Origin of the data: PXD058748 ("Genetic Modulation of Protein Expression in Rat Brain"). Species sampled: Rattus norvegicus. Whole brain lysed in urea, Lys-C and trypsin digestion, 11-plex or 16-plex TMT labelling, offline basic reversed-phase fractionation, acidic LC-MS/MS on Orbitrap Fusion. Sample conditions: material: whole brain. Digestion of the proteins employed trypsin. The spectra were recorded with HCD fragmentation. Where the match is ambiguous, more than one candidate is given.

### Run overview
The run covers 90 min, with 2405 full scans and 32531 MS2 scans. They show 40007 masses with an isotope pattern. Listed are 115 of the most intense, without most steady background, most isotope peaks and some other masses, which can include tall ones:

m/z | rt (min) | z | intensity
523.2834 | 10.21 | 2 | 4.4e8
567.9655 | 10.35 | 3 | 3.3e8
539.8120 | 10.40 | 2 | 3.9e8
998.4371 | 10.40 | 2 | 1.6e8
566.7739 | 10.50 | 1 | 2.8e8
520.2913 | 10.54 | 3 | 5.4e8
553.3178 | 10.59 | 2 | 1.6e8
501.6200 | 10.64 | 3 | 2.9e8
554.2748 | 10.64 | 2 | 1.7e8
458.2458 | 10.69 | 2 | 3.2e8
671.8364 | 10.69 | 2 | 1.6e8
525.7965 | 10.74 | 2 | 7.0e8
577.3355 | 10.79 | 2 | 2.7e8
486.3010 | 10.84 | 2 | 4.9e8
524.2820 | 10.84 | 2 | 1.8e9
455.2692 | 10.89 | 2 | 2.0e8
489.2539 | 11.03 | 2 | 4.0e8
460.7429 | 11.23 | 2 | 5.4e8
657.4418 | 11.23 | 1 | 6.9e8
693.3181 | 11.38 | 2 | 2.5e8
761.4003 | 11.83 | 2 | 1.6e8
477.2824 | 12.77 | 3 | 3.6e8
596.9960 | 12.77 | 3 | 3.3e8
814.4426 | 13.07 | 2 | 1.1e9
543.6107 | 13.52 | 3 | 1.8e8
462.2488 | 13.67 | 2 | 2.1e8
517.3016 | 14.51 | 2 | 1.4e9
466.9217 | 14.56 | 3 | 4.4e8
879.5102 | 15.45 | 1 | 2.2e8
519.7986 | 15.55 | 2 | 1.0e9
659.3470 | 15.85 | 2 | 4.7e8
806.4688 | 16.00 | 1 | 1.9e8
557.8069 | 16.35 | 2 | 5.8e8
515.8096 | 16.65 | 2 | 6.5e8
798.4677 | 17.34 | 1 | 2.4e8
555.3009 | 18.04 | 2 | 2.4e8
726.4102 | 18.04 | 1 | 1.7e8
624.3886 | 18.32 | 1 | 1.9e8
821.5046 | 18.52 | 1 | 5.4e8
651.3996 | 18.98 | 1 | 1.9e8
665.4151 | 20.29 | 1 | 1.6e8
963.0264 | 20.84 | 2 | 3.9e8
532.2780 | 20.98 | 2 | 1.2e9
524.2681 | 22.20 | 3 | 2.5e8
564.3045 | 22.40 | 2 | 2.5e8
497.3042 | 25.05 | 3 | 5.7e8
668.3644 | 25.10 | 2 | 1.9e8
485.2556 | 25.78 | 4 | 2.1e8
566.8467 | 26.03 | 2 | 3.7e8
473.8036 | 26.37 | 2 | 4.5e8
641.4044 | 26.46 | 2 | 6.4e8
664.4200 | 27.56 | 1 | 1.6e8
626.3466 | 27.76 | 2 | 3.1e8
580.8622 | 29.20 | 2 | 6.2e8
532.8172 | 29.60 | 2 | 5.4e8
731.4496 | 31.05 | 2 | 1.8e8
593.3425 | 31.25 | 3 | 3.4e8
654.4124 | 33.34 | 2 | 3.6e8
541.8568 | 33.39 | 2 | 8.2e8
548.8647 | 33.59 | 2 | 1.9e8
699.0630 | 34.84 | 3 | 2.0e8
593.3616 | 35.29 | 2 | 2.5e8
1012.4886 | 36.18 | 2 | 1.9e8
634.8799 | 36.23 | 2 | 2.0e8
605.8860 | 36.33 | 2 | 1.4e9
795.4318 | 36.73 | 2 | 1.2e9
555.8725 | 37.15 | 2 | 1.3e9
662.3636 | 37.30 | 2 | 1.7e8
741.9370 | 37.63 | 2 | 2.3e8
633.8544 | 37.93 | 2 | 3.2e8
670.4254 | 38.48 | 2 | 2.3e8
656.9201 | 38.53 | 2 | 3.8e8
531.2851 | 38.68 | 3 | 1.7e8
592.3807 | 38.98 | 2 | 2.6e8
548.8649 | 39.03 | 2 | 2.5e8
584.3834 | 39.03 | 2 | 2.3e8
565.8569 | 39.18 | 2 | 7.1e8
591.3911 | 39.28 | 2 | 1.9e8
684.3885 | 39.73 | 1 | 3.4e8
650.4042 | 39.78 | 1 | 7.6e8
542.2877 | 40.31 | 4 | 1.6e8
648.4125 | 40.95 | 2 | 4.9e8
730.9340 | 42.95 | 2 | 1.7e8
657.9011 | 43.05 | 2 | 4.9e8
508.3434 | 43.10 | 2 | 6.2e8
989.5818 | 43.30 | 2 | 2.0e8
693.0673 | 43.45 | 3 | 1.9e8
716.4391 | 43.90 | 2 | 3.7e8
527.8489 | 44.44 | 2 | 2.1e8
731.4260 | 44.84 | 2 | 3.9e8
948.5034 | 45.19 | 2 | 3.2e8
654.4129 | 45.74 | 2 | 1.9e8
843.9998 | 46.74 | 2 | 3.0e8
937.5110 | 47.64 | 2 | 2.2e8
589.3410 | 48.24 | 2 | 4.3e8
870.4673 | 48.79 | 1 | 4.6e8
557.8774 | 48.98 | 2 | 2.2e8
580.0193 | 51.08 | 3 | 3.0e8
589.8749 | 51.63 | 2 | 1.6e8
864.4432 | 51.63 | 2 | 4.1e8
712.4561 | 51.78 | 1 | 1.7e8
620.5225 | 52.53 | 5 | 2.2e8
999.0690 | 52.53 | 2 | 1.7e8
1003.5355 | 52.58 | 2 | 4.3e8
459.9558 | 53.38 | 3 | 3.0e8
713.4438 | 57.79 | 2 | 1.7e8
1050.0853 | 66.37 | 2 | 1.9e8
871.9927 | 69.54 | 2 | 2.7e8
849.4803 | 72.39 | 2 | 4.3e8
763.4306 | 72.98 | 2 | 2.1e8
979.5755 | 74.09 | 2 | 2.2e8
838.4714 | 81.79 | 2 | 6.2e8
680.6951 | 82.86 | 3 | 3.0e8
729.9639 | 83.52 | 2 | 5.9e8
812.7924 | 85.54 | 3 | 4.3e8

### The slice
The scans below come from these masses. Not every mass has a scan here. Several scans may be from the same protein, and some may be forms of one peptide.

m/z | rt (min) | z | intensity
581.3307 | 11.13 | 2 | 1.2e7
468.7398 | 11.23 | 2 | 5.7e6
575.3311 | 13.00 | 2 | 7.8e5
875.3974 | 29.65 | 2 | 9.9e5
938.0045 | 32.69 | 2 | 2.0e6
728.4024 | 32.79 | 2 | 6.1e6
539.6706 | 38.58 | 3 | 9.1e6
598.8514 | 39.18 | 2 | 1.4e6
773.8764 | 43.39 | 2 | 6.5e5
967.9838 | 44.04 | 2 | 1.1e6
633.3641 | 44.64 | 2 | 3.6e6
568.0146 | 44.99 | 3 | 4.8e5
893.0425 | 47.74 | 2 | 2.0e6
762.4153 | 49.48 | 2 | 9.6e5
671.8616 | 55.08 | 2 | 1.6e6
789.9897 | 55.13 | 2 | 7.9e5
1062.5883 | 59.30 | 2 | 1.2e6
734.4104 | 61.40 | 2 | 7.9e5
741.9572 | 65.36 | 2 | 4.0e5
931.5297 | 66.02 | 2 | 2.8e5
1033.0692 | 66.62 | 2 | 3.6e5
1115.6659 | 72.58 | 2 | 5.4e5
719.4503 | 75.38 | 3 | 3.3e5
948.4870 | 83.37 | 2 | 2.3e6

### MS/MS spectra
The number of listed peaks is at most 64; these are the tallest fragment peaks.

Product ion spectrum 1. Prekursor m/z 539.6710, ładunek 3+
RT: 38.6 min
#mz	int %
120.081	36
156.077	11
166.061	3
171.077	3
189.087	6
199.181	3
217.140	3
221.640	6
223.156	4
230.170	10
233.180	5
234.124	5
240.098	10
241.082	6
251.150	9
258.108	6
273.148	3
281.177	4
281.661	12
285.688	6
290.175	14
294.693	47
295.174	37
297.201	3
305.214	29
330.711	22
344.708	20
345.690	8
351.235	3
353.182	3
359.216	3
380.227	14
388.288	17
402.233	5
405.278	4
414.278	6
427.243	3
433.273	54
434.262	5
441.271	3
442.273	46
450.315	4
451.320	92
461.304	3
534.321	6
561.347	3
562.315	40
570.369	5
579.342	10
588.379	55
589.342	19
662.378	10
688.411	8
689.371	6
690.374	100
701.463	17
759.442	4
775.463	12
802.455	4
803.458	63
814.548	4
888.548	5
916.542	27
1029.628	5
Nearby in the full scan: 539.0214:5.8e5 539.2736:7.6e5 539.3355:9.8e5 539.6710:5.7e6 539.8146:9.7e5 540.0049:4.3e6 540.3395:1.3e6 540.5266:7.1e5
Candidate: [TMTpro]-QEQLLLHK[TMTpro], 99%
From: Signal transducer and activator of transcription 1 (Stat1, A0A0G2JX93)
Peak labels:
  451.320 y1 +K[TMTpro]
  588.379 y2 +H
  294.693 y2++
  701.463 y3 +L
  351.235 y3++
  814.548 y4 +L
  433.273 b1 +[TMTpro]-Q
  562.315 b2 +E
  690.374 b3 +Q
  803.458 b4 +L
  916.542 b5 +L
  1029.628 b6 +L
  570.369 y2-H2O
  405.278 a1
  534.321 a2
  662.378 a3
  775.463 a4
  888.548 a5
  223.156 internal-LH-CO
  240.098 internal-EQ-H2O
  251.150 internal-LH
  258.108 internal-EQ
  305.214 cleaved tag

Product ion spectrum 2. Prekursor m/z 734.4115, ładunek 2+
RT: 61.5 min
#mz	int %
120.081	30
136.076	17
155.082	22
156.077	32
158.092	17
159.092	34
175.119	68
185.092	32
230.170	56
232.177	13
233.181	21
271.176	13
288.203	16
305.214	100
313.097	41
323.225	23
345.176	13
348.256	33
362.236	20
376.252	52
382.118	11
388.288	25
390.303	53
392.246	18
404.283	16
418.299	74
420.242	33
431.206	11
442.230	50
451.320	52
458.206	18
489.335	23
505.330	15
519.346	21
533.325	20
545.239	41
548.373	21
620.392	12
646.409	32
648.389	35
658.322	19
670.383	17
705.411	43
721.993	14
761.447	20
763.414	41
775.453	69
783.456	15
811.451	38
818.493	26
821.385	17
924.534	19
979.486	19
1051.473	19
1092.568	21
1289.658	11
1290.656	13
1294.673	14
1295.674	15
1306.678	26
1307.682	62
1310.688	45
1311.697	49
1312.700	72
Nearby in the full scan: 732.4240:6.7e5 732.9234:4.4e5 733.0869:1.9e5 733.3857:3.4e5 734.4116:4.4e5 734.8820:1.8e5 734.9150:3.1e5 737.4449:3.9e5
Candidate: [TMTpro]-ALSELTTC[Carbamidomethyl]LR, 99%
From: Stromal interaction molecule 2 (Stim2, A0A8I6A6S4)
Peak labels:
  175.119 y1 +R
  288.203 y2 +L
  763.414 y6
  979.486 y8 +SE
  1092.568 y9 +L
  376.252 b1 +[TMTpro]-A
  489.335 b2 +L
  705.411 b4 +SE
  818.493 b5 +L
  158.092 y1-NH3
  271.176 y2-NH3
  431.206 y3-NH3
  348.256 a1
  548.373 a3
  305.214 cleaved tag

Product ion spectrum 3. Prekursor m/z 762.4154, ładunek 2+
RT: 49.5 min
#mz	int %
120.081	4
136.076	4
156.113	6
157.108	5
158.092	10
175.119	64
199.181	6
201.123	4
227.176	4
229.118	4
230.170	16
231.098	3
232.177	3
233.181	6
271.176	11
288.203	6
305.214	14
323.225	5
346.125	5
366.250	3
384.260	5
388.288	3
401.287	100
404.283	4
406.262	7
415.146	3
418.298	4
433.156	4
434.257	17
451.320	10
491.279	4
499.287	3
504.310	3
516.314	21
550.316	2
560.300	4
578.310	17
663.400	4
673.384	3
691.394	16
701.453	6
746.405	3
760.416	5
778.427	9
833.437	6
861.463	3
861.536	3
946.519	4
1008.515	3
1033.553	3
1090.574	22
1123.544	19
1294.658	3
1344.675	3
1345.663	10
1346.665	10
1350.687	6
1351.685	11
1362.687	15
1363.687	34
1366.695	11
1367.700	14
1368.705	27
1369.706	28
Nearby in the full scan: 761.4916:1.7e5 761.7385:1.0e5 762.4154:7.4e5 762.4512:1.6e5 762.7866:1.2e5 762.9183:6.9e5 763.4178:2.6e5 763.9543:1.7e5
Candidate: [TMTpro]-EGSLSTEDLLR, 99%
From: Germinal-center associated nuclear protein (Mcm3ap, A6JKD0)
Peak labels:
  175.119 y1 +R
  288.203 y2 +L
  401.287 y3 +L
  516.314 y4 +D
  746.405 y6 +TE
  833.437 y7 +S
  946.519 y8 +L
  1033.553 y9 +S
  1090.574 y10 +G
  434.257 b1 +[TMTpro]-E
  491.279 b2 +G
  578.310 b3 +S
  691.394 b4 +L
  778.427 b5 +S
  1008.515 b7 +TE
  1123.544 b8 +D
  157.108 y1-H2O
  158.092 y1-NH3
  271.176 y2-NH3
  384.260 y3-NH3
  499.287 y4-NH3
  560.300 b3-H2O
  673.384 b4-H2O
  760.416 b5-H2O
  861.463 b6-H2O
  406.262 a1
  550.316 a3
  663.400 a4
  199.181 internal-LL-CO
  201.123 internal-SL
  227.176 internal-LL
  229.118 internal-DL
  231.098 internal-TE
  346.125 internal-TED
  433.156 internal-STED
  305.214 cleaved tag

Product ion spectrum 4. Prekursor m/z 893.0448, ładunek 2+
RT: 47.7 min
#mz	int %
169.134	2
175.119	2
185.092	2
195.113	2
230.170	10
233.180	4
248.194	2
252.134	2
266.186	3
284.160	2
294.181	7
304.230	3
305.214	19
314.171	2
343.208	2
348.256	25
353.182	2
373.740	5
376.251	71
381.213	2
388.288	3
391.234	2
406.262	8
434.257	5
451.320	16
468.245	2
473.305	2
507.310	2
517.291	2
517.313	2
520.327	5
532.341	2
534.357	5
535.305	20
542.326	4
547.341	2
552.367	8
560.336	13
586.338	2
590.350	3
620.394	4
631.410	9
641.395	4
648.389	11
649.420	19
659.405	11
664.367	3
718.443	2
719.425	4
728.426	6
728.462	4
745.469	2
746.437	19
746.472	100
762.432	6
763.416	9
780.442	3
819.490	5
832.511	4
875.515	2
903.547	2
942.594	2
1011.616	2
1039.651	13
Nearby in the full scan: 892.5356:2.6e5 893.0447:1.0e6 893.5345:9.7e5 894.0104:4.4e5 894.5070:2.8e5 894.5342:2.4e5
Candidate: [TMTpro]-APSVSPPVPPTK[TMTpro], 99%
From: WAS/WASL-interacting protein family member 3 (Wipf3, Q9Z0G8)
Peak labels:
  451.320 y1 +K[TMTpro]
  552.367 y2 +T
  649.420 y3 +P
  746.472 y4 +P
  942.594 y6 +PV
  1039.651 y7 +P
  520.327 y7++
  376.251 b1 +[TMTpro]-A
  473.305 b2 +P
  560.336 b3 +S
  659.405 b4 +V
  746.437 b5 +S
  534.357 y2-H2O
  631.410 y3-H2O
  728.462 y4-H2O
  542.326 b3-H2O
  641.395 b4-H2O
  728.426 b5-H2O
  348.256 a1
  532.341 a3
  718.443 a5
  185.092 internal-PS
  195.113 internal-PP
  284.160 internal-PSV
  294.181 internal-PPV
  381.213 internal-VSPP
  391.234 internal-PPVP
  468.245 internal-PSVSP
  305.214 cleaved tag

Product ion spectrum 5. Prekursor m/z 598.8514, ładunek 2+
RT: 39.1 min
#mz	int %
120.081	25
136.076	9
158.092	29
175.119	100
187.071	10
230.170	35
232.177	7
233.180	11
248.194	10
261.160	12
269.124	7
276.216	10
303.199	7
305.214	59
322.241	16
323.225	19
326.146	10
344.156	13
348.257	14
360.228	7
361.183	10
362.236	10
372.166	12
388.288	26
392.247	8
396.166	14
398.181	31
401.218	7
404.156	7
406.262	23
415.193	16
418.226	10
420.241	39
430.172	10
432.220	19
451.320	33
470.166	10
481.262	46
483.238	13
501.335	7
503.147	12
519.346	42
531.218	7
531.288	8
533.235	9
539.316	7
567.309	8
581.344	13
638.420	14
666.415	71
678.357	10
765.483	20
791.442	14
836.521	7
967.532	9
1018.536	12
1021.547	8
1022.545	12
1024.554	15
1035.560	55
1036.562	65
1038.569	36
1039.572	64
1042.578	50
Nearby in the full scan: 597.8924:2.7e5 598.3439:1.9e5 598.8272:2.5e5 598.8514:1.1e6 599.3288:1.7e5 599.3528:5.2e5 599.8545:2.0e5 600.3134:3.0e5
Candidate: [TMTpro]-TLFVAGER, 99%
From: Acyl-CoA synthetase short-chain family member 3, mitochondrial (Acss3, A0A0G2K047)
Peak labels:
  175.119 y1 +R
  361.183 y3 +GE
  432.220 y4 +A
  531.288 y5 +V
  678.357 y6 +F
  791.442 y7 +L
  406.262 b1 +[TMTpro]-T
  519.346 b2 +L
  666.415 b3 +F
  765.483 b4 +V
  836.521 b5 +A
  158.092 y1-NH3
  344.156 y3-NH3
  415.193 y4-NH3
  501.335 b2-H2O
  638.420 a3
  360.228 internal-LFV
  120.081 immonium F
  305.214 cleaved tag

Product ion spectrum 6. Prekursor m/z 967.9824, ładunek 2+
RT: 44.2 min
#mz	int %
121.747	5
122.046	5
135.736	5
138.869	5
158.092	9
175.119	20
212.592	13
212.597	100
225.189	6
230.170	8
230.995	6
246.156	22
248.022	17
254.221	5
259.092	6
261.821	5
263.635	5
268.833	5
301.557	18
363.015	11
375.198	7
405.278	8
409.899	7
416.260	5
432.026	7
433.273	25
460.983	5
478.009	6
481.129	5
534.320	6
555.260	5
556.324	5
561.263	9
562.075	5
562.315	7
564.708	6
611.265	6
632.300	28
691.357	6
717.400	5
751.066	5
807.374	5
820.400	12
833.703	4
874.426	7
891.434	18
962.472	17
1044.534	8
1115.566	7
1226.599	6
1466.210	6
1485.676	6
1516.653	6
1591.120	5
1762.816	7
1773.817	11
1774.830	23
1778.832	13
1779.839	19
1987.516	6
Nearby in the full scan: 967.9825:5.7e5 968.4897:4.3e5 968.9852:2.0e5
Candidate: [TMTpro]-QEEEAAVLEAGEEAR, 99%
From: Myosin heavy chain 14 (Myh14, A0A8I6A9A3)
Peak labels:
  175.119 y1 +R
  246.156 y2 +A
  375.198 y3 +E
  561.263 y5 +GE
  632.300 y6 +A
  874.426 y8 +LE
  1044.534 y10 +AV
  1115.566 y11 +A
  433.273 b1 +[TMTpro]-Q
  562.315 b2 +E
  691.357 b3 +E
  820.400 b4 +E
  891.434 b5 +A
  962.472 b6 +A
  158.092 y1-NH3
  1226.599 y12-H2O
  1485.676 y14-NH3
  405.278 a1
  534.320 a2

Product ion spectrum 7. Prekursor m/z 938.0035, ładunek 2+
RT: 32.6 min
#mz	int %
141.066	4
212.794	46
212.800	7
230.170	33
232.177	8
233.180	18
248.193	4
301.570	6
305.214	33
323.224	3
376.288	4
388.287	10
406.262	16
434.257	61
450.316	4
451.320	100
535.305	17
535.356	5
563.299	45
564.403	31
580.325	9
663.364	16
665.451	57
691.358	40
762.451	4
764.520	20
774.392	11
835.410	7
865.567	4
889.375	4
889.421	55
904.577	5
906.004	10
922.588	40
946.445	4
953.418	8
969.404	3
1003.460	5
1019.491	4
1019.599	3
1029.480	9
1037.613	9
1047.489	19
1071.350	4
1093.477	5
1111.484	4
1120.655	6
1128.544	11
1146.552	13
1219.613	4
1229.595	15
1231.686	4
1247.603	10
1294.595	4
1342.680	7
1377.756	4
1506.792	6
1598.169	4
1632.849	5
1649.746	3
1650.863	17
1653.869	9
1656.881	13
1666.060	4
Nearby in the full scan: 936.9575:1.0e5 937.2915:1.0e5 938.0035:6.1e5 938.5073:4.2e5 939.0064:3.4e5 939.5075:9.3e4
Candidate: [TMTpro]-EEQM[Oxidation]DGTVTLK[TMTpro], 99%
From: DNA damage-binding protein 1 (Ddb1, Q9ESW0)
Peak labels:
  451.320 y1 +K[TMTpro]
  564.403 y2 +L
  665.451 y3 +T
  764.520 y4 +V
  865.567 y5 +T
  922.588 y6 +G
  1037.613 y7 +D
  434.257 b1 +[TMTpro]-E
  563.299 b2 +E
  691.358 b3 +Q
  953.418 b5 +M[Oxidation]D
  1111.484 b7 +GT
  904.577 y6-H2O
  1019.599 y7-H2O
  1120.655 y8-CH4SO
  1377.756 y10-CH4SO
  774.392 b4-CH4SO
  889.421 b5-CH4SO
  946.445 b6-CH4SO
  1047.489 b7-CH4SO
  1093.477 b7-H2O
  1146.552 b8-CH4SO
  1247.603 b9-CH4SO
  406.262 a1
  535.305 a2
  663.364 a3
  906.004 precursor-CH4SO++
  305.214 cleaved tag

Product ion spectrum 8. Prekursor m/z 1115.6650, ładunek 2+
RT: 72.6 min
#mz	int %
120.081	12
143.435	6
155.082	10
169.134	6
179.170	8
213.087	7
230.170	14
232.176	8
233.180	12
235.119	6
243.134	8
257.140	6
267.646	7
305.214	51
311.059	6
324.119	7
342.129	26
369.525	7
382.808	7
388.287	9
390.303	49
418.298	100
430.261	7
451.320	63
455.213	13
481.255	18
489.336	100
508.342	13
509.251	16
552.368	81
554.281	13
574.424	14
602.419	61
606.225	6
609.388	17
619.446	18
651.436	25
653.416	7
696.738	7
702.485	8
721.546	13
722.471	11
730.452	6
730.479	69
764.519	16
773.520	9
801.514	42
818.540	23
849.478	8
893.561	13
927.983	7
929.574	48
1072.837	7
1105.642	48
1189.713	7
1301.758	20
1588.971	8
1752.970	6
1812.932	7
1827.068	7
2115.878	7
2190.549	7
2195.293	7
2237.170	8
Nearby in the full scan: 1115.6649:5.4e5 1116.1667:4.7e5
Candidate: [TMTpro]-LALQAQPVPDELVTK[TMTpro], 99%
From: Ankyrin 1 (Ank1, A0A8I5ZJ94)
Peak labels:
  451.320 y1 +K[TMTpro]
  552.368 y2 +T
  651.436 y3 +V
  764.519 y4 +L
  893.561 y5 +E
  1105.642 y7 +PD
  1301.758 y9 +PV
  418.298 b1 +[TMTpro]-L
  489.336 b2 +A
  602.419 b3 +L
  730.479 b4 +Q
  801.514 b5 +A
  929.574 b6 +Q
  390.303 a1
  574.424 a3
  702.485 a4
  773.520 a5
  213.087 internal-PD
  243.134 internal-EL
  324.119 internal-PDE-H2O
  342.129 internal-PDE
  455.213 internal-PDEL
  554.281 internal-PDELV
  305.214 cleaved tag

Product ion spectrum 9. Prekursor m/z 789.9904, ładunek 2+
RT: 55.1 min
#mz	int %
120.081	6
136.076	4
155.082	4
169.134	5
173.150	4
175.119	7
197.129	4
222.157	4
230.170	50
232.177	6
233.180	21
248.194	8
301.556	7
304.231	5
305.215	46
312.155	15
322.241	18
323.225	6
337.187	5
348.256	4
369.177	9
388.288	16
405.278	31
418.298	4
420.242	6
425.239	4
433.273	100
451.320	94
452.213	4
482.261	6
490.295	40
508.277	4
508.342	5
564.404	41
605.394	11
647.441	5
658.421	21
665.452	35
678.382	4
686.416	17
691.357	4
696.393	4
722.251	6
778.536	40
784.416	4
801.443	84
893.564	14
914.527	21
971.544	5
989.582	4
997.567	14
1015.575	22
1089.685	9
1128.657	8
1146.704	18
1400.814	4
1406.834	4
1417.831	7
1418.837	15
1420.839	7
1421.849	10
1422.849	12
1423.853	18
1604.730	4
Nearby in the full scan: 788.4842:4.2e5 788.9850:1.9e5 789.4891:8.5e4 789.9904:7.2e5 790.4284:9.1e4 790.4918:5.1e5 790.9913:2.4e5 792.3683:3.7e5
Candidate: [TMTpro]-QGPVDLTLK[TMTpro], 99%
From: Oligophrenin-1 (Ophn1, P0CAX5)
Peak labels:
  451.320 y1 +K[TMTpro]
  564.404 y2 +L
  665.452 y3 +T
  778.536 y4 +L
  893.564 y5 +D
  1089.685 y7 +PV
  1146.704 y8 +G
  433.273 b1 +[TMTpro]-Q
  490.295 b2 +G
  686.416 b4 +PV
  801.443 b5 +D
  914.527 b6 +L
  1015.575 b7 +T
  1128.657 b8 +L
  647.441 y3-H2O
  784.416 b5-NH3
  997.567 b7-H2O
  405.278 a1
  658.421 a4
  155.082 internal-GP
  169.134 internal-PV-CO
  197.129 internal-PV
  312.155 internal-PVD
  369.177 internal-GPVD
  425.239 internal-PVDL
  305.215 cleaved tag

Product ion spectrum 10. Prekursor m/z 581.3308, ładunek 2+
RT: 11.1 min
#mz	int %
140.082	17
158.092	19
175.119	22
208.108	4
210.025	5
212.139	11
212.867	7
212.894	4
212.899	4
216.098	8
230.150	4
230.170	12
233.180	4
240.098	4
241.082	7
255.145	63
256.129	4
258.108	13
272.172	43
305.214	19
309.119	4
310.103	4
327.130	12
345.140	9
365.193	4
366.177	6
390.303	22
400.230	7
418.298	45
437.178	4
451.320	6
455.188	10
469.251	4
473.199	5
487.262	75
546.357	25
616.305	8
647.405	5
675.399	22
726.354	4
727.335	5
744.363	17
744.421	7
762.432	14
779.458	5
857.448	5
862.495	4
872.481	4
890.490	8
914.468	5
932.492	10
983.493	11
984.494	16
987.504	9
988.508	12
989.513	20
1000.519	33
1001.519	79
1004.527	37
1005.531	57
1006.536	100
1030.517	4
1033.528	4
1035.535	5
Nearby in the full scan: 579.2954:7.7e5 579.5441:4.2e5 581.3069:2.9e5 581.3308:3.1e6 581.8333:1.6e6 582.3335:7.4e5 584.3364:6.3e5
Candidate: [TMTpro]-IQESQPR, 99%
From: Serine incorporator 1 (Serinc1, Q7TNK0)
Peak labels:
  175.119 y1 +R
  272.172 y2 +P
  400.230 y3 +Q
  487.262 y4 +S
  616.305 y5 +E
  744.363 y6 +Q
  418.298 b1 +[TMTpro]-I
  546.357 b2 +Q
  675.399 b3 +E
  762.432 b4 +S
  890.490 b5 +Q
  158.092 y1-NH3
  255.145 y2-NH3
  469.251 y4-H2O
  726.354 y6-H2O
  727.335 y6-NH3
  744.421 b4-H2O
  872.481 b5-H2O
  390.303 a1
  647.405 a3
  862.495 a5
  216.098 internal-SQ
  240.098 internal-QE-H2O
  258.108 internal-QE
  327.130 internal-QES-H2O
  345.140 internal-QES
  473.199 internal-QESQ
  305.214 cleaved tag

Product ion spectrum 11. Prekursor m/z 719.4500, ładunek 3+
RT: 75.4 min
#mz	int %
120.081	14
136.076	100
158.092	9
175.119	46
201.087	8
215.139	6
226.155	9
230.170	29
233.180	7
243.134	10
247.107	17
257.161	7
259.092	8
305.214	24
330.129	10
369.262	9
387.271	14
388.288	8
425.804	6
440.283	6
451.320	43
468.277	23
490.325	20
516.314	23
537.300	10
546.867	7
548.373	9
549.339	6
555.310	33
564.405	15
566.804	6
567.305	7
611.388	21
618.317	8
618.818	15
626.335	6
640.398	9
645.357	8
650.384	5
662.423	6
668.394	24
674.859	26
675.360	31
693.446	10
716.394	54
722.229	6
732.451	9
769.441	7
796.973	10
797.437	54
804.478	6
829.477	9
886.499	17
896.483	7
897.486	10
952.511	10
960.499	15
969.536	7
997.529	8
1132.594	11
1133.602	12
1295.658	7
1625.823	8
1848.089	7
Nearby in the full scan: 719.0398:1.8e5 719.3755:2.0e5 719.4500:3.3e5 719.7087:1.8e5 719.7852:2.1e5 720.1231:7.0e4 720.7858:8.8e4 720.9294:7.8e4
Candidate: [TMTpro]-K[TMTpro]LELELEELK[TMTpro], 99%
From: Myosin heavy chain 14 (Myh14, A0A8I6A9A3)
Peak labels:
  451.320 y1 +K[TMTpro]
  564.405 y2 +L
  693.446 y3 +E
  369.262 b1++ +[TMTpro]-K[TMTpro]
  425.804 b2++ +L
  490.325 b3++ +E
  546.867 b4++ +L
  611.388 b5++ +E
  732.451 b7++ +LE
  796.973 b8++ +E
  804.478 y4-H2O
  645.357 y8-NH3++
  305.214 cleaved tag

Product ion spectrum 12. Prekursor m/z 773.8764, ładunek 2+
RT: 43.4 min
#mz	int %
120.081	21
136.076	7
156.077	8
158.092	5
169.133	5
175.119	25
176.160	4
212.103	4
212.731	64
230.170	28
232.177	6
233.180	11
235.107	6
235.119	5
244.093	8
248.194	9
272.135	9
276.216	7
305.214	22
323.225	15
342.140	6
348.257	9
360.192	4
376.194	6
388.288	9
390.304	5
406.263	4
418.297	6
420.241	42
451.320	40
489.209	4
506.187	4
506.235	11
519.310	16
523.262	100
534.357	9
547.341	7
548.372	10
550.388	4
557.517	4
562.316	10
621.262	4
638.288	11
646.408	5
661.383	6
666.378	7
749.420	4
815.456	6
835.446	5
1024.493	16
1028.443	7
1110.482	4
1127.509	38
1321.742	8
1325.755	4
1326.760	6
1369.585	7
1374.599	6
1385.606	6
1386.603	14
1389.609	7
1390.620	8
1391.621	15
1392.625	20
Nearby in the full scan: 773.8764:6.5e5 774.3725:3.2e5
Candidate: [TMTpro]-DVFNEDFSNR, 99%
From: RCG52746, isoform CRA_a (Senp5l1, A6IRU7)
Peak labels:
  175.119 y1 +R
  376.194 y3 +SN
  523.262 y4 +F
  638.288 y5 +D
  1028.443 y8 +FNE
  1127.509 y9 +V
  420.241 b1 +[TMTpro]-D
  519.310 b2 +V
  666.378 b3 +F
  1024.493 b6 +NED
  158.092 y1-NH3
  272.135 y2-NH3
  506.235 y4-NH3
  621.262 y5-NH3
  1110.482 y9-NH3
  235.107 internal-FS
  244.093 internal-NE
  506.187 internal-FNED
  120.081 immonium F
  305.214 cleaved tag

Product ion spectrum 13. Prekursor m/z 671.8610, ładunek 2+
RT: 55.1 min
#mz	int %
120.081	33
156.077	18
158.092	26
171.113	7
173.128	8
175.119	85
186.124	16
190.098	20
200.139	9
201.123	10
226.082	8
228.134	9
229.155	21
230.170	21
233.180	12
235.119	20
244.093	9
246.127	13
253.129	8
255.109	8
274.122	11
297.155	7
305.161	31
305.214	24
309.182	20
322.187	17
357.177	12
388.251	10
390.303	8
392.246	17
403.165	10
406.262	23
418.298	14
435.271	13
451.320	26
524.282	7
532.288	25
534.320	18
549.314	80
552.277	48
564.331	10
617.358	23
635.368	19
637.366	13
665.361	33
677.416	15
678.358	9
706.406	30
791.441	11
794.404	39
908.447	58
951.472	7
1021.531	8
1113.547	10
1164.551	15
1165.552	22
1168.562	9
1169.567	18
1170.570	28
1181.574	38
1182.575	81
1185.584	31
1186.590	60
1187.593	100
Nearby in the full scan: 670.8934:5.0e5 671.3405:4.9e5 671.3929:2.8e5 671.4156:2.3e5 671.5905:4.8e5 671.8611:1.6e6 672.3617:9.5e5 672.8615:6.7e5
Candidate: [TMTpro]-SC[Carbamidomethyl]IENIFR, 99%
From: Inositol-3-phosphate synthase 1 (Isyna1, Q6AYK3)
Peak labels:
  175.119 y1 +R
  322.187 y2 +F
  435.271 y3 +I
  549.314 y4 +N
  678.358 y5 +E
  791.441 y6 +I
  951.472 y7 +C[Carbamidomethyl]
  392.246 b1 +[TMTpro]-S
  552.277 b2 +C[Carbamidomethyl]
  665.361 b3 +I
  794.404 b4 +E
  908.447 b5 +N
  1021.531 b6 +I
  158.092 y1-NH3
  305.161 y2-NH3
  532.288 y4-NH3
  524.282 a2
  637.366 a3
  357.177 internal-IEN
  403.165 internal-C[Carbamidomethyl]IE
  120.081 immonium F
  305.214 cleaved tag

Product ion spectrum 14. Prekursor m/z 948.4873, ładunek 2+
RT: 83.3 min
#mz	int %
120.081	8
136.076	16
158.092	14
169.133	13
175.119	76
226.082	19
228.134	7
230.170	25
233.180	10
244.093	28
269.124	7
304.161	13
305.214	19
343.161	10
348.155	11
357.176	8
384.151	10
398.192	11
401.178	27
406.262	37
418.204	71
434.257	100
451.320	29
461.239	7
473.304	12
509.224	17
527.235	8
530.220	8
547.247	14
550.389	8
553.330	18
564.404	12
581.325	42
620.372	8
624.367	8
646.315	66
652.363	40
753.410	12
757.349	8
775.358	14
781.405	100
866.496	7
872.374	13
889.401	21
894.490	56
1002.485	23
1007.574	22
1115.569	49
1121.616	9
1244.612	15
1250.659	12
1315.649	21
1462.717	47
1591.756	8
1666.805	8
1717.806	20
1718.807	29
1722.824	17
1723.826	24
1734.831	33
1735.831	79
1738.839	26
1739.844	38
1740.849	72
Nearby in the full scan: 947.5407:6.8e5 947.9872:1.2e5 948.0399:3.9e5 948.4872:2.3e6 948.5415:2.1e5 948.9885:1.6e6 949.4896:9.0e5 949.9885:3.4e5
Candidate: [TMTpro]-EFAELLNEVENER, 99%
From: Oligophrenin-1 (Ophn1, P0CAX5)
Peak labels:
  175.119 y1 +R
  304.161 y2 +E
  418.204 y3 +N
  547.247 y4 +E
  646.315 y5 +V
  775.358 y6 +E
  889.401 y7 +N
  1002.485 y8 +L
  1115.569 y9 +L
  1244.612 y10 +E
  1315.649 y11 +A
  1462.717 y12 +F
  434.257 b1 +[TMTpro]-E
  581.325 b2 +F
  652.363 b3 +A
  781.405 b4 +E
  894.490 b5 +L
  1007.574 b6 +L
  1121.616 b7 +N
  1250.659 b8 +E
  158.092 y1-NH3
  401.178 y3-NH3
  530.220 y4-NH3
  757.349 y6-H2O
  872.374 y7-NH3
  406.262 a1
  553.330 a2
  624.367 a3
  753.410 a4
  866.496 a5
  226.082 internal-NE-H2O
  228.134 internal-LN
  244.093 internal-NE
  343.161 internal-NEV
  348.155 internal-FAE
  357.176 internal-LNE
  461.239 internal-FAEL
  120.081 immonium F
  305.214 cleaved tag

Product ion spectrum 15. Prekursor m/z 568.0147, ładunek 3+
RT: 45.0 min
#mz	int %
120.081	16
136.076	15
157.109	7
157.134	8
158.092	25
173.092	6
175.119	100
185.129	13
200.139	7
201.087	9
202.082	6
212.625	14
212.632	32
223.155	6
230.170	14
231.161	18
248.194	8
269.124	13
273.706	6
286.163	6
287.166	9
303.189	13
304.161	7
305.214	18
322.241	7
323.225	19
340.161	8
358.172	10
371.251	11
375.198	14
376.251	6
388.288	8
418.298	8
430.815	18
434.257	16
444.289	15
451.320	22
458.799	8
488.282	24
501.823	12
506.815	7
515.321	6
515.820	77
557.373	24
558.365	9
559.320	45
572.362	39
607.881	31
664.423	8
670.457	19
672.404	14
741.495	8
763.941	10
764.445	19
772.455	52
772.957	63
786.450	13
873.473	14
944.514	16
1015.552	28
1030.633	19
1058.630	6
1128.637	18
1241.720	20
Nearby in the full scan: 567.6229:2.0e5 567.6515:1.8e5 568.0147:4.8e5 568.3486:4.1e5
Candidate: [TMTpro]-RIIAASNIALAER, 99%
From: Inositol monophosphatase 1 (Impa1, P97697)
Peak labels:
  175.119 y1 +R
  304.161 y2 +E
  375.198 y3 +A
  488.282 y4 +L
  559.320 y5 +A
  672.404 y6 +I
  786.450 y7 +N
  873.473 y8 +S
  944.514 y9 +A
  1015.552 y10 +A
  1128.637 y11 +I
  1241.720 y12 +I
  231.161 b1++ +[TMTpro]-R
  458.799 b6++
  1030.633 b7 +N
  515.820 b7++
  572.362 b8++ +I
  607.881 b9++ +A
  664.423 b10++ +L
  157.109 y1-H2O
  158.092 y1-NH3
  358.172 y3-NH3
  557.373 b2-NH3
  670.457 b3-NH3
  741.495 b4-NH3
  371.251 b4-NH3++
  506.815 b7-H2O++
  157.134 internal-IA-CO
  173.092 internal-AE-CO
  185.129 internal-IA
  201.087 internal-AE
  202.082 internal-SN
  305.214 cleaved tag

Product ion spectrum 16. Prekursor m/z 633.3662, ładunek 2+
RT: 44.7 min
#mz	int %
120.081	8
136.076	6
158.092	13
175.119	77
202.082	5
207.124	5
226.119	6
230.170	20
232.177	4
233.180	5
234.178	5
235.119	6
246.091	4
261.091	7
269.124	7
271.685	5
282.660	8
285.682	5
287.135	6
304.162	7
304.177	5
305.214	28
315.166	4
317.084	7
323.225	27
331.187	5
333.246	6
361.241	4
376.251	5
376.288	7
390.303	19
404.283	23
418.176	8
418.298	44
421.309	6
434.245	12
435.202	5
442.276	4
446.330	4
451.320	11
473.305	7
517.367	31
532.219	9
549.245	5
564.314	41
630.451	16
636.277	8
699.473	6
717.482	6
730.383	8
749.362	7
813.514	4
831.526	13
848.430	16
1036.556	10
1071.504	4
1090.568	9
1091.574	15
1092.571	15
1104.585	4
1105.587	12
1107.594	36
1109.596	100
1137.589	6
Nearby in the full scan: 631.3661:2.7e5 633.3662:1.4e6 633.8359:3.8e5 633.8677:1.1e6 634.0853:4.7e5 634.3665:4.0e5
Candidate: [TMTpro]-IVLSNMER, 99%
From: Inositol monophosphatase 1 (Impa1, P97697)
Peak labels:
  175.119 y1 +R
  304.162 y2 +E
  435.202 y3 +M
  549.245 y4 +N
  636.277 y5 +S
  749.362 y6 +L
  848.430 y7 +V
  418.298 b1 +[TMTpro]-I
  517.367 b2 +V
  630.451 b3 +L
  717.482 b4 +S
  831.526 b5 +N
  158.092 y1-NH3
  287.135 y2-NH3
  418.176 y3-NH3
  532.219 y4-NH3
  699.473 b4-H2O
  813.514 b5-H2O
  390.303 a1
  315.166 internal-LSN
  305.214 cleaved tag

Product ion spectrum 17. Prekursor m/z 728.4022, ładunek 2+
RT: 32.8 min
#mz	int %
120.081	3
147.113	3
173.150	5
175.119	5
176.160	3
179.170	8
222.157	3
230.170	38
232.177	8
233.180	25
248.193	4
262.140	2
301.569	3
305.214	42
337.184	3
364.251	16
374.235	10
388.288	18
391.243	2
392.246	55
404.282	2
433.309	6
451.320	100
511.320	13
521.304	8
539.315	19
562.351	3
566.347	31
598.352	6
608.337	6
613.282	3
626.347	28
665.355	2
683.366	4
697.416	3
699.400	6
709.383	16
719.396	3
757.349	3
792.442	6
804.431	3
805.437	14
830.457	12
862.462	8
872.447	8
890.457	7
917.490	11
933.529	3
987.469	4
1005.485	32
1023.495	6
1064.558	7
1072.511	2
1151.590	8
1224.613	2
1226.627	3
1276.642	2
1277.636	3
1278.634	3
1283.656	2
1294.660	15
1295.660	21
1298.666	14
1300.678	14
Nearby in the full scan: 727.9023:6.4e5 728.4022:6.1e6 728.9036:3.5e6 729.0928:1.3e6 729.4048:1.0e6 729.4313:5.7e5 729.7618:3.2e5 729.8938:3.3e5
Candidate: [TMTpro]-SFSTYDK[TMTpro], 90%
From: Tenascin (Tnc, A0A8I6ARC1)
Peak labels:
  451.320 y1 +K[TMTpro]
  566.347 y2 +D
  830.457 y4 +TY
  917.490 y5 +S
  1064.558 y6 +F
  392.246 b1 +[TMTpro]-S
  539.315 b2 +F
  626.347 b3 +S
  890.457 b5 +TY
  1005.485 b6 +D
  433.309 y1-H2O
  521.304 b2-H2O
  608.337 b3-H2O
  709.383 b4-H2O
  872.447 b5-H2O
  987.469 b6-H2O
  364.251 a1
  511.320 a2
  598.352 a3
  862.462 a5
  719.396 precursor-H2O++
  120.081 immonium F
  305.214 cleaved tag

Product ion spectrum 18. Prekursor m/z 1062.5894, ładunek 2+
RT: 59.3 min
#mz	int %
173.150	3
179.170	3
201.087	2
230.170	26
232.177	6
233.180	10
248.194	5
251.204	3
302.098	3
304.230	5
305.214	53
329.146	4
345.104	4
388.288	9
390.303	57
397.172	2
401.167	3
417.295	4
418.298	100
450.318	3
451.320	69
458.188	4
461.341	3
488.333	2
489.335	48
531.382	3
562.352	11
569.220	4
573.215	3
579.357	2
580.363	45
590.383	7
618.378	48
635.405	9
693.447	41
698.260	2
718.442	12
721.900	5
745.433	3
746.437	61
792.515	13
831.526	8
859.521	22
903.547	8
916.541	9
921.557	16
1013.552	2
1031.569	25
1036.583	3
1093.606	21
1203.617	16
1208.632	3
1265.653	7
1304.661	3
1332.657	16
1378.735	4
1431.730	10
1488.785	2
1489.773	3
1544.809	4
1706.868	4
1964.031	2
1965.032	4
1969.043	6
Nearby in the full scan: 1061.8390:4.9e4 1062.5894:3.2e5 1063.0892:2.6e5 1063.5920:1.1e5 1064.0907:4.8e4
Candidate: [TMTpro]-IAEQLGDGDEVIEK[TMTpro], 99%
From: Phosphomannomutase (Pmm1, A6HT35)
Peak labels:
  451.320 y1 +K[TMTpro]
  580.363 y2 +E
  693.447 y3 +I
  792.515 y4 +V
  921.557 y5 +E
  1036.583 y6 +D
  1093.606 y7 +G
  1208.632 y8 +D
  1265.653 y9 +G
  1378.735 y10 +L
  1706.868 y13 +AEQ
  418.298 b1 +[TMTpro]-I
  489.335 b2 +A
  618.378 b3 +E
  746.437 b4 +Q
  859.521 b5 +L
  916.541 b6 +G
  1031.569 b7 +D
  1203.617 b9 +GD
  1332.657 b10 +E
  1431.730 b11 +V
  1544.809 b12 +I
  562.352 y2-H2O
  903.547 y5-H2O
  1488.785 y11-H2O
  1489.773 y11-NH3
  1013.552 b7-H2O
  390.303 a1
  461.341 a2
  590.383 a3
  718.442 a4
  831.526 a5
  1304.661 a10
  201.087 internal-AE
  302.098 internal-GDE
  329.146 internal-AEQ
  345.104 internal-GDGD
  401.167 internal-GDEV
  305.214 cleaved tag

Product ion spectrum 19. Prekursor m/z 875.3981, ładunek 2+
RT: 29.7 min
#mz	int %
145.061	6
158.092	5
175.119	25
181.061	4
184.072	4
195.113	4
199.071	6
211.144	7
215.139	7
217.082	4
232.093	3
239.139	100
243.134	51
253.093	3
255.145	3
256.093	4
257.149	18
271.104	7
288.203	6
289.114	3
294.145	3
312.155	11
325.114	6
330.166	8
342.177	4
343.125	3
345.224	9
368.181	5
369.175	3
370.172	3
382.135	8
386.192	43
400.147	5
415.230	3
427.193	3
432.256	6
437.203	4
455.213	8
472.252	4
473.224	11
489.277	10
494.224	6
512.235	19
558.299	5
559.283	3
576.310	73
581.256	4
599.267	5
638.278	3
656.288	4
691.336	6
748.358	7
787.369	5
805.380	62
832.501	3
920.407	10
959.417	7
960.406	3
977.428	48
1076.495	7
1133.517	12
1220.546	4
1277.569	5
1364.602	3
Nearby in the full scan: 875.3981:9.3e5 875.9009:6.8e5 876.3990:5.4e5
Candidate: [Acetyl]-TLESGSGVGDGGDSGSGLR, 99%
From: 55 kDa erythrocyte membrane protein (Mpp1, Q6F6B2)
Peak labels:
  175.119 y1 +R
  288.203 y2 +L
  345.224 y3 +G
  432.256 y4 +S
  489.277 y5 +G
  576.310 y6 +S
  691.336 y7 +D
  748.358 y8 +G
  805.380 y9 +G
  920.407 y10 +D
  977.428 y11 +G
  1076.495 y12 +V
  1133.517 y13 +G
  1220.546 y14 +S
  1277.569 y15 +G
  1364.602 y16 +S
  257.149 b2 +[Acetyl]-TL
  386.192 b3 +E
  473.224 b4 +S
  158.092 y1-NH3
  415.230 y4-NH3
  472.252 y5-NH3
  558.299 y6-H2O
  559.283 y6-NH3
  787.369 y9-H2O
  959.417 y11-H2O
  960.406 y11-NH3
  239.139 b2-H2O
  368.181 b3-H2O
  455.213 b4-H2O
  512.235 b5-H2O
  599.267 b6-H2O
  656.288 b7-H2O
  145.061 internal-SG
  199.071 internal-ES-H2O
  215.139 internal-LE-CO
  217.082 internal-ES
  232.093 internal-SGS
  243.134 internal-LE
  289.114 internal-SGSG
  312.155 internal-LES-H2O
  330.166 internal-LES

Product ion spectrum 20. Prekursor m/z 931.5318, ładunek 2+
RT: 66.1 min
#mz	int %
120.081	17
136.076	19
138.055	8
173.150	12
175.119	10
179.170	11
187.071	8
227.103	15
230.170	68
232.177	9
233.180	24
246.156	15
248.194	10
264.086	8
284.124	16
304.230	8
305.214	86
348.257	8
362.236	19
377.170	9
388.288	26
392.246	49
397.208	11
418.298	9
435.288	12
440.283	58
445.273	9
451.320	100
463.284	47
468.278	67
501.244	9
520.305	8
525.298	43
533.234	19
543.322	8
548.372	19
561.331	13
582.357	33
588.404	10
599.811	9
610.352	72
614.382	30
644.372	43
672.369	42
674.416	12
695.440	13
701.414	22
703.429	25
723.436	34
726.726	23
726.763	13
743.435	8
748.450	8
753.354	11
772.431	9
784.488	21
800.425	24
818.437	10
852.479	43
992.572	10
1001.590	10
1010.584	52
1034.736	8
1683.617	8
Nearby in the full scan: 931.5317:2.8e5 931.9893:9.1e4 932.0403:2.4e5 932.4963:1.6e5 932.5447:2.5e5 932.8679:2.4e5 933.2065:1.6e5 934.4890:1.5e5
Candidate: [TMTpro]-SAFLEPEGLYK[TMTpro], 95%
From: Germinal-center associated nuclear protein (Mcm3ap, A6JKD0)
Peak labels:
  451.320 y1 +K[TMTpro]
  614.382 y2 +Y
  784.488 y4 +GL
  1010.584 y6 +PE
  392.246 b1 +[TMTpro]-S
  463.284 b2 +A
  610.352 b3 +F
  723.436 b4 +L
  852.479 b5 +E
  992.572 y6-H2O
  445.273 b2-H2O
  435.288 a2
  582.357 a3
  695.440 a4
  284.124 internal-PEG
  397.208 internal-PEGL
  120.081 immonium F
  136.076 immonium Y
  305.214 cleaved tag

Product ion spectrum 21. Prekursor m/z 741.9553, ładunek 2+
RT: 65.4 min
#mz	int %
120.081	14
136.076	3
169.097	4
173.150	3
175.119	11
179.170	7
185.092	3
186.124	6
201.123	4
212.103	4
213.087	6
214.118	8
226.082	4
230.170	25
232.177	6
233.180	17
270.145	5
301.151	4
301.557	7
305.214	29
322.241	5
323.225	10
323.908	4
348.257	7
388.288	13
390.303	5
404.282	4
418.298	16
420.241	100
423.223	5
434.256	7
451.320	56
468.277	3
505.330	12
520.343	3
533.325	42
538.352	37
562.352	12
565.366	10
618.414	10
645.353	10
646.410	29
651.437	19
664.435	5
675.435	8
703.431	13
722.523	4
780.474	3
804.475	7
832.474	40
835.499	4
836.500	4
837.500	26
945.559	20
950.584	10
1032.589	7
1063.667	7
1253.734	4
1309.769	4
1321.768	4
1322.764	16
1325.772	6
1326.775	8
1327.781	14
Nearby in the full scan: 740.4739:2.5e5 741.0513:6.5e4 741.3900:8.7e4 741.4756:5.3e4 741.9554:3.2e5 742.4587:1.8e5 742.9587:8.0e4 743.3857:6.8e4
Candidate: [TMTpro]-DLLGELSK[TMTpro], 99%
From: EMSY transcriptional repressor, BRCA2 interacting (Emsy, A0A8I6ATJ6)
Peak labels:
  451.320 y1 +K[TMTpro]
  538.352 y2 +S
  651.437 y3 +L
  780.474 y4 +E
  837.500 y5 +G
  950.584 y6 +L
  1063.667 y7 +L
  420.241 b1 +[TMTpro]-D
  533.325 b2 +L
  646.410 b3 +L
  703.431 b4 +G
  832.474 b5 +E
  945.559 b6 +L
  1032.589 b7 +S
  520.343 y2-H2O
  505.330 a2
  618.414 a3
  675.435 a4
  804.475 a5
  201.123 internal-LS
  305.214 cleaved tag

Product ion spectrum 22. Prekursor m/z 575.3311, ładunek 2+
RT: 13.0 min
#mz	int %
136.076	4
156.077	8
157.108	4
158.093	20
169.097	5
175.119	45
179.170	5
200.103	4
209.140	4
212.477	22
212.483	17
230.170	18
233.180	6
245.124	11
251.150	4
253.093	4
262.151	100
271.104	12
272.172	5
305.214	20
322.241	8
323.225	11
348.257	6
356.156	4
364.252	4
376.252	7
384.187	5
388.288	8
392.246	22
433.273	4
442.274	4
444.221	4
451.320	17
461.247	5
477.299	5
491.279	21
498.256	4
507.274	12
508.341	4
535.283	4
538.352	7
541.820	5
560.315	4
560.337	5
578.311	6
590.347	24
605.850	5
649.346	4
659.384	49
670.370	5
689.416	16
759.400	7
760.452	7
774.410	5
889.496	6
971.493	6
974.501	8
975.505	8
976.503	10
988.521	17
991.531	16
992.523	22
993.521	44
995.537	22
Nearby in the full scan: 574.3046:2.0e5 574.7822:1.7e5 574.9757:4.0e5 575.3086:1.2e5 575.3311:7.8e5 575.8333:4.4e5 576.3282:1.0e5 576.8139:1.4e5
Candidate: [TMTpro]-ADVVAQSR, 99%
From: DDB1 and CUL4 associated factor 1 (Dcaf1, A0ABK0LL35)
Peak labels:
  175.119 y1 +R
  262.151 y2 +S
  461.247 y4 +AQ
  560.315 y5 +V
  659.384 y6 +V
  774.410 y7 +D
  376.252 b1 +[TMTpro]-A
  491.279 b2 +D
  590.347 b3 +V
  689.416 b4 +V
  760.452 b5 +A
  157.108 y1-H2O
  158.093 y1-NH3
  245.124 y2-NH3
  444.221 y4-NH3
  348.257 a1
  200.103 internal-AQ
  305.214 cleaved tag

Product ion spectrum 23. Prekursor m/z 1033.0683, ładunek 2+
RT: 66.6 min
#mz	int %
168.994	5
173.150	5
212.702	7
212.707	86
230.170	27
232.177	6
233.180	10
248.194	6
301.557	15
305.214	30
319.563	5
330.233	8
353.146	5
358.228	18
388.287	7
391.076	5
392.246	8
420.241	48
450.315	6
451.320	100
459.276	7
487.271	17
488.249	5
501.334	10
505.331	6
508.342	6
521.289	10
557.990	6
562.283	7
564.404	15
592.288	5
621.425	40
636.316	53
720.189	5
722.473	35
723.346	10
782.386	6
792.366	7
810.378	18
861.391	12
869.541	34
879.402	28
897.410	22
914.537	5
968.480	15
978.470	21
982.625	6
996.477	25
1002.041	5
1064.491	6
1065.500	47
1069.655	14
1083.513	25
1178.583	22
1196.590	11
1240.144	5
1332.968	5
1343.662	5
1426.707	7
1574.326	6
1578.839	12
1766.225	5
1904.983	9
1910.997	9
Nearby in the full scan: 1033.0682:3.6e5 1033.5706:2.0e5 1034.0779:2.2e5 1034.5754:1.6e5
Candidate: [TMTpro]-DTDSSSVSIFTGIK[TMTpro], 99%
From: Alpha-catulin (Ctnnal1, D4A739)
Peak labels:
  451.320 y1 +K[TMTpro]
  564.404 y2 +I
  621.425 y3 +G
  722.473 y4 +T
  869.541 y5 +F
  982.625 y6 +I
  1069.655 y7 +S
  420.241 b1 +[TMTpro]-D
  521.289 b2 +T
  636.316 b3 +D
  723.346 b4 +S
  810.378 b5 +S
  897.410 b6 +S
  996.477 b7 +V
  1083.513 b8 +S
  1196.590 b9 +I
  1343.662 b10 +F
  792.366 b5-H2O
  879.402 b6-H2O
  978.470 b7-H2O
  1065.500 b8-H2O
  1178.583 b9-H2O
  1426.707 b11-H2O
  392.246 a1
  782.386 a5
  968.480 a7
  305.214 cleaved tag

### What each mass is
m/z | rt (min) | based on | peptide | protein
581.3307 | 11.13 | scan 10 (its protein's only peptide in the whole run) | [TMTpro]-IQESQPR | Serinc1 (rests on one peptide)
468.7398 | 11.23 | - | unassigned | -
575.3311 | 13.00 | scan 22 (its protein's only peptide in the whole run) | [TMTpro]-ADVVAQSR | Dcaf1 (rests on one peptide)
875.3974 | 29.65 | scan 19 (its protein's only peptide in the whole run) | [Acetyl]-TLESGSGVGDGGDSGSGLR | Mpp1 (rests on one peptide)
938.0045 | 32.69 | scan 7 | [TMTpro]-EEQM[Oxidation]DGTVTLK[TMTpro] | Ddb1
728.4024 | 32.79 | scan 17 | [TMTpro]-SFSTYDK[TMTpro] | Tnc
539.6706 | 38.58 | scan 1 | [TMTpro]-QEQLLLHK[TMTpro] | Stat1
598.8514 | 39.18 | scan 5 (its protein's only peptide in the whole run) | [TMTpro]-TLFVAGER | Acss3 (rests on one peptide)
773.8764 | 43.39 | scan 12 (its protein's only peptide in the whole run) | [TMTpro]-DVFNEDFSNR | Senp5l1 (rests on one peptide)
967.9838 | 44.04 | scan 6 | [TMTpro]-QEEEAAVLEAGEEAR | Myh14
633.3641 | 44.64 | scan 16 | [TMTpro]-IVLSNMER | Impa1
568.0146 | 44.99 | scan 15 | [TMTpro]-RIIAASNIALAER | Impa1
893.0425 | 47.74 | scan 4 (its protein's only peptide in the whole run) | [TMTpro]-APSVSPPVPPTK[TMTpro] | Wipf3 (rests on one peptide)
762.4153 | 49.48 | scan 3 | [TMTpro]-EGSLSTEDLLR | Mcm3ap
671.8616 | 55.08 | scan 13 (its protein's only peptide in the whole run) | [TMTpro]-SC[Carbamidomethyl]IENIFR | Isyna1 (rests on one peptide)
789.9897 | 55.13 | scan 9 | [TMTpro]-QGPVDLTLK[TMTpro] | Ophn1
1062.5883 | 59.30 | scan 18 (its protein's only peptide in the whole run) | [TMTpro]-IAEQLGDGDEVIEK[TMTpro] | Pmm1 (rests on one peptide)
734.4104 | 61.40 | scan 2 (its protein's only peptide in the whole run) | [TMTpro]-ALSELTTC[Carbamidomethyl]LR | Stim2 (rests on one peptide)
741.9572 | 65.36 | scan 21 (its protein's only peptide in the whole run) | [TMTpro]-DLLGELSK[TMTpro] | Emsy (rests on one peptide)
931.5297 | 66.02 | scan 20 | [TMTpro]-SAFLEPEGLYK[TMTpro] | Mcm3ap
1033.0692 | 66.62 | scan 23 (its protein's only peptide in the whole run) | [TMTpro]-DTDSSSVSIFTGIK[TMTpro] | Ctnnal1 (rests on one peptide)
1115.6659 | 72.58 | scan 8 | [TMTpro]-LALQAQPVPDELVTK[TMTpro] | Ank1
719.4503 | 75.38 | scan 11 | [TMTpro]-K[TMTpro]LELELEELK[TMTpro] | Myh14
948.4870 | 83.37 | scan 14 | [TMTpro]-EFAELLNEVENER | Ophn1

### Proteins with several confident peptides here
- Scans 3 and 20: 2 peptides of Germinal-center associated nuclear protein (Mcm3ap, A6JKD0). These scans cover residues 935-945 and 1838-1848 of its 1975 residues.
- Scans 6 and 11: 2 peptides of Myosin heavy chain 14 (Myh14, A0A8I6A9A3). These scans cover residues 1442-1456 and 1683-1692 of its 2041 residues.
- Scans 9 and 14: 2 peptides of Oligophrenin-1 (Ophn1, P0CAX5). These scans cover residues 89-101 and 311-319 of its 802 residues.
- Scans 15 and 16: 2 peptides of Inositol monophosphatase 1 (Impa1, P97697). These scans cover residues 174-181 and 249-261 of its 277 residues.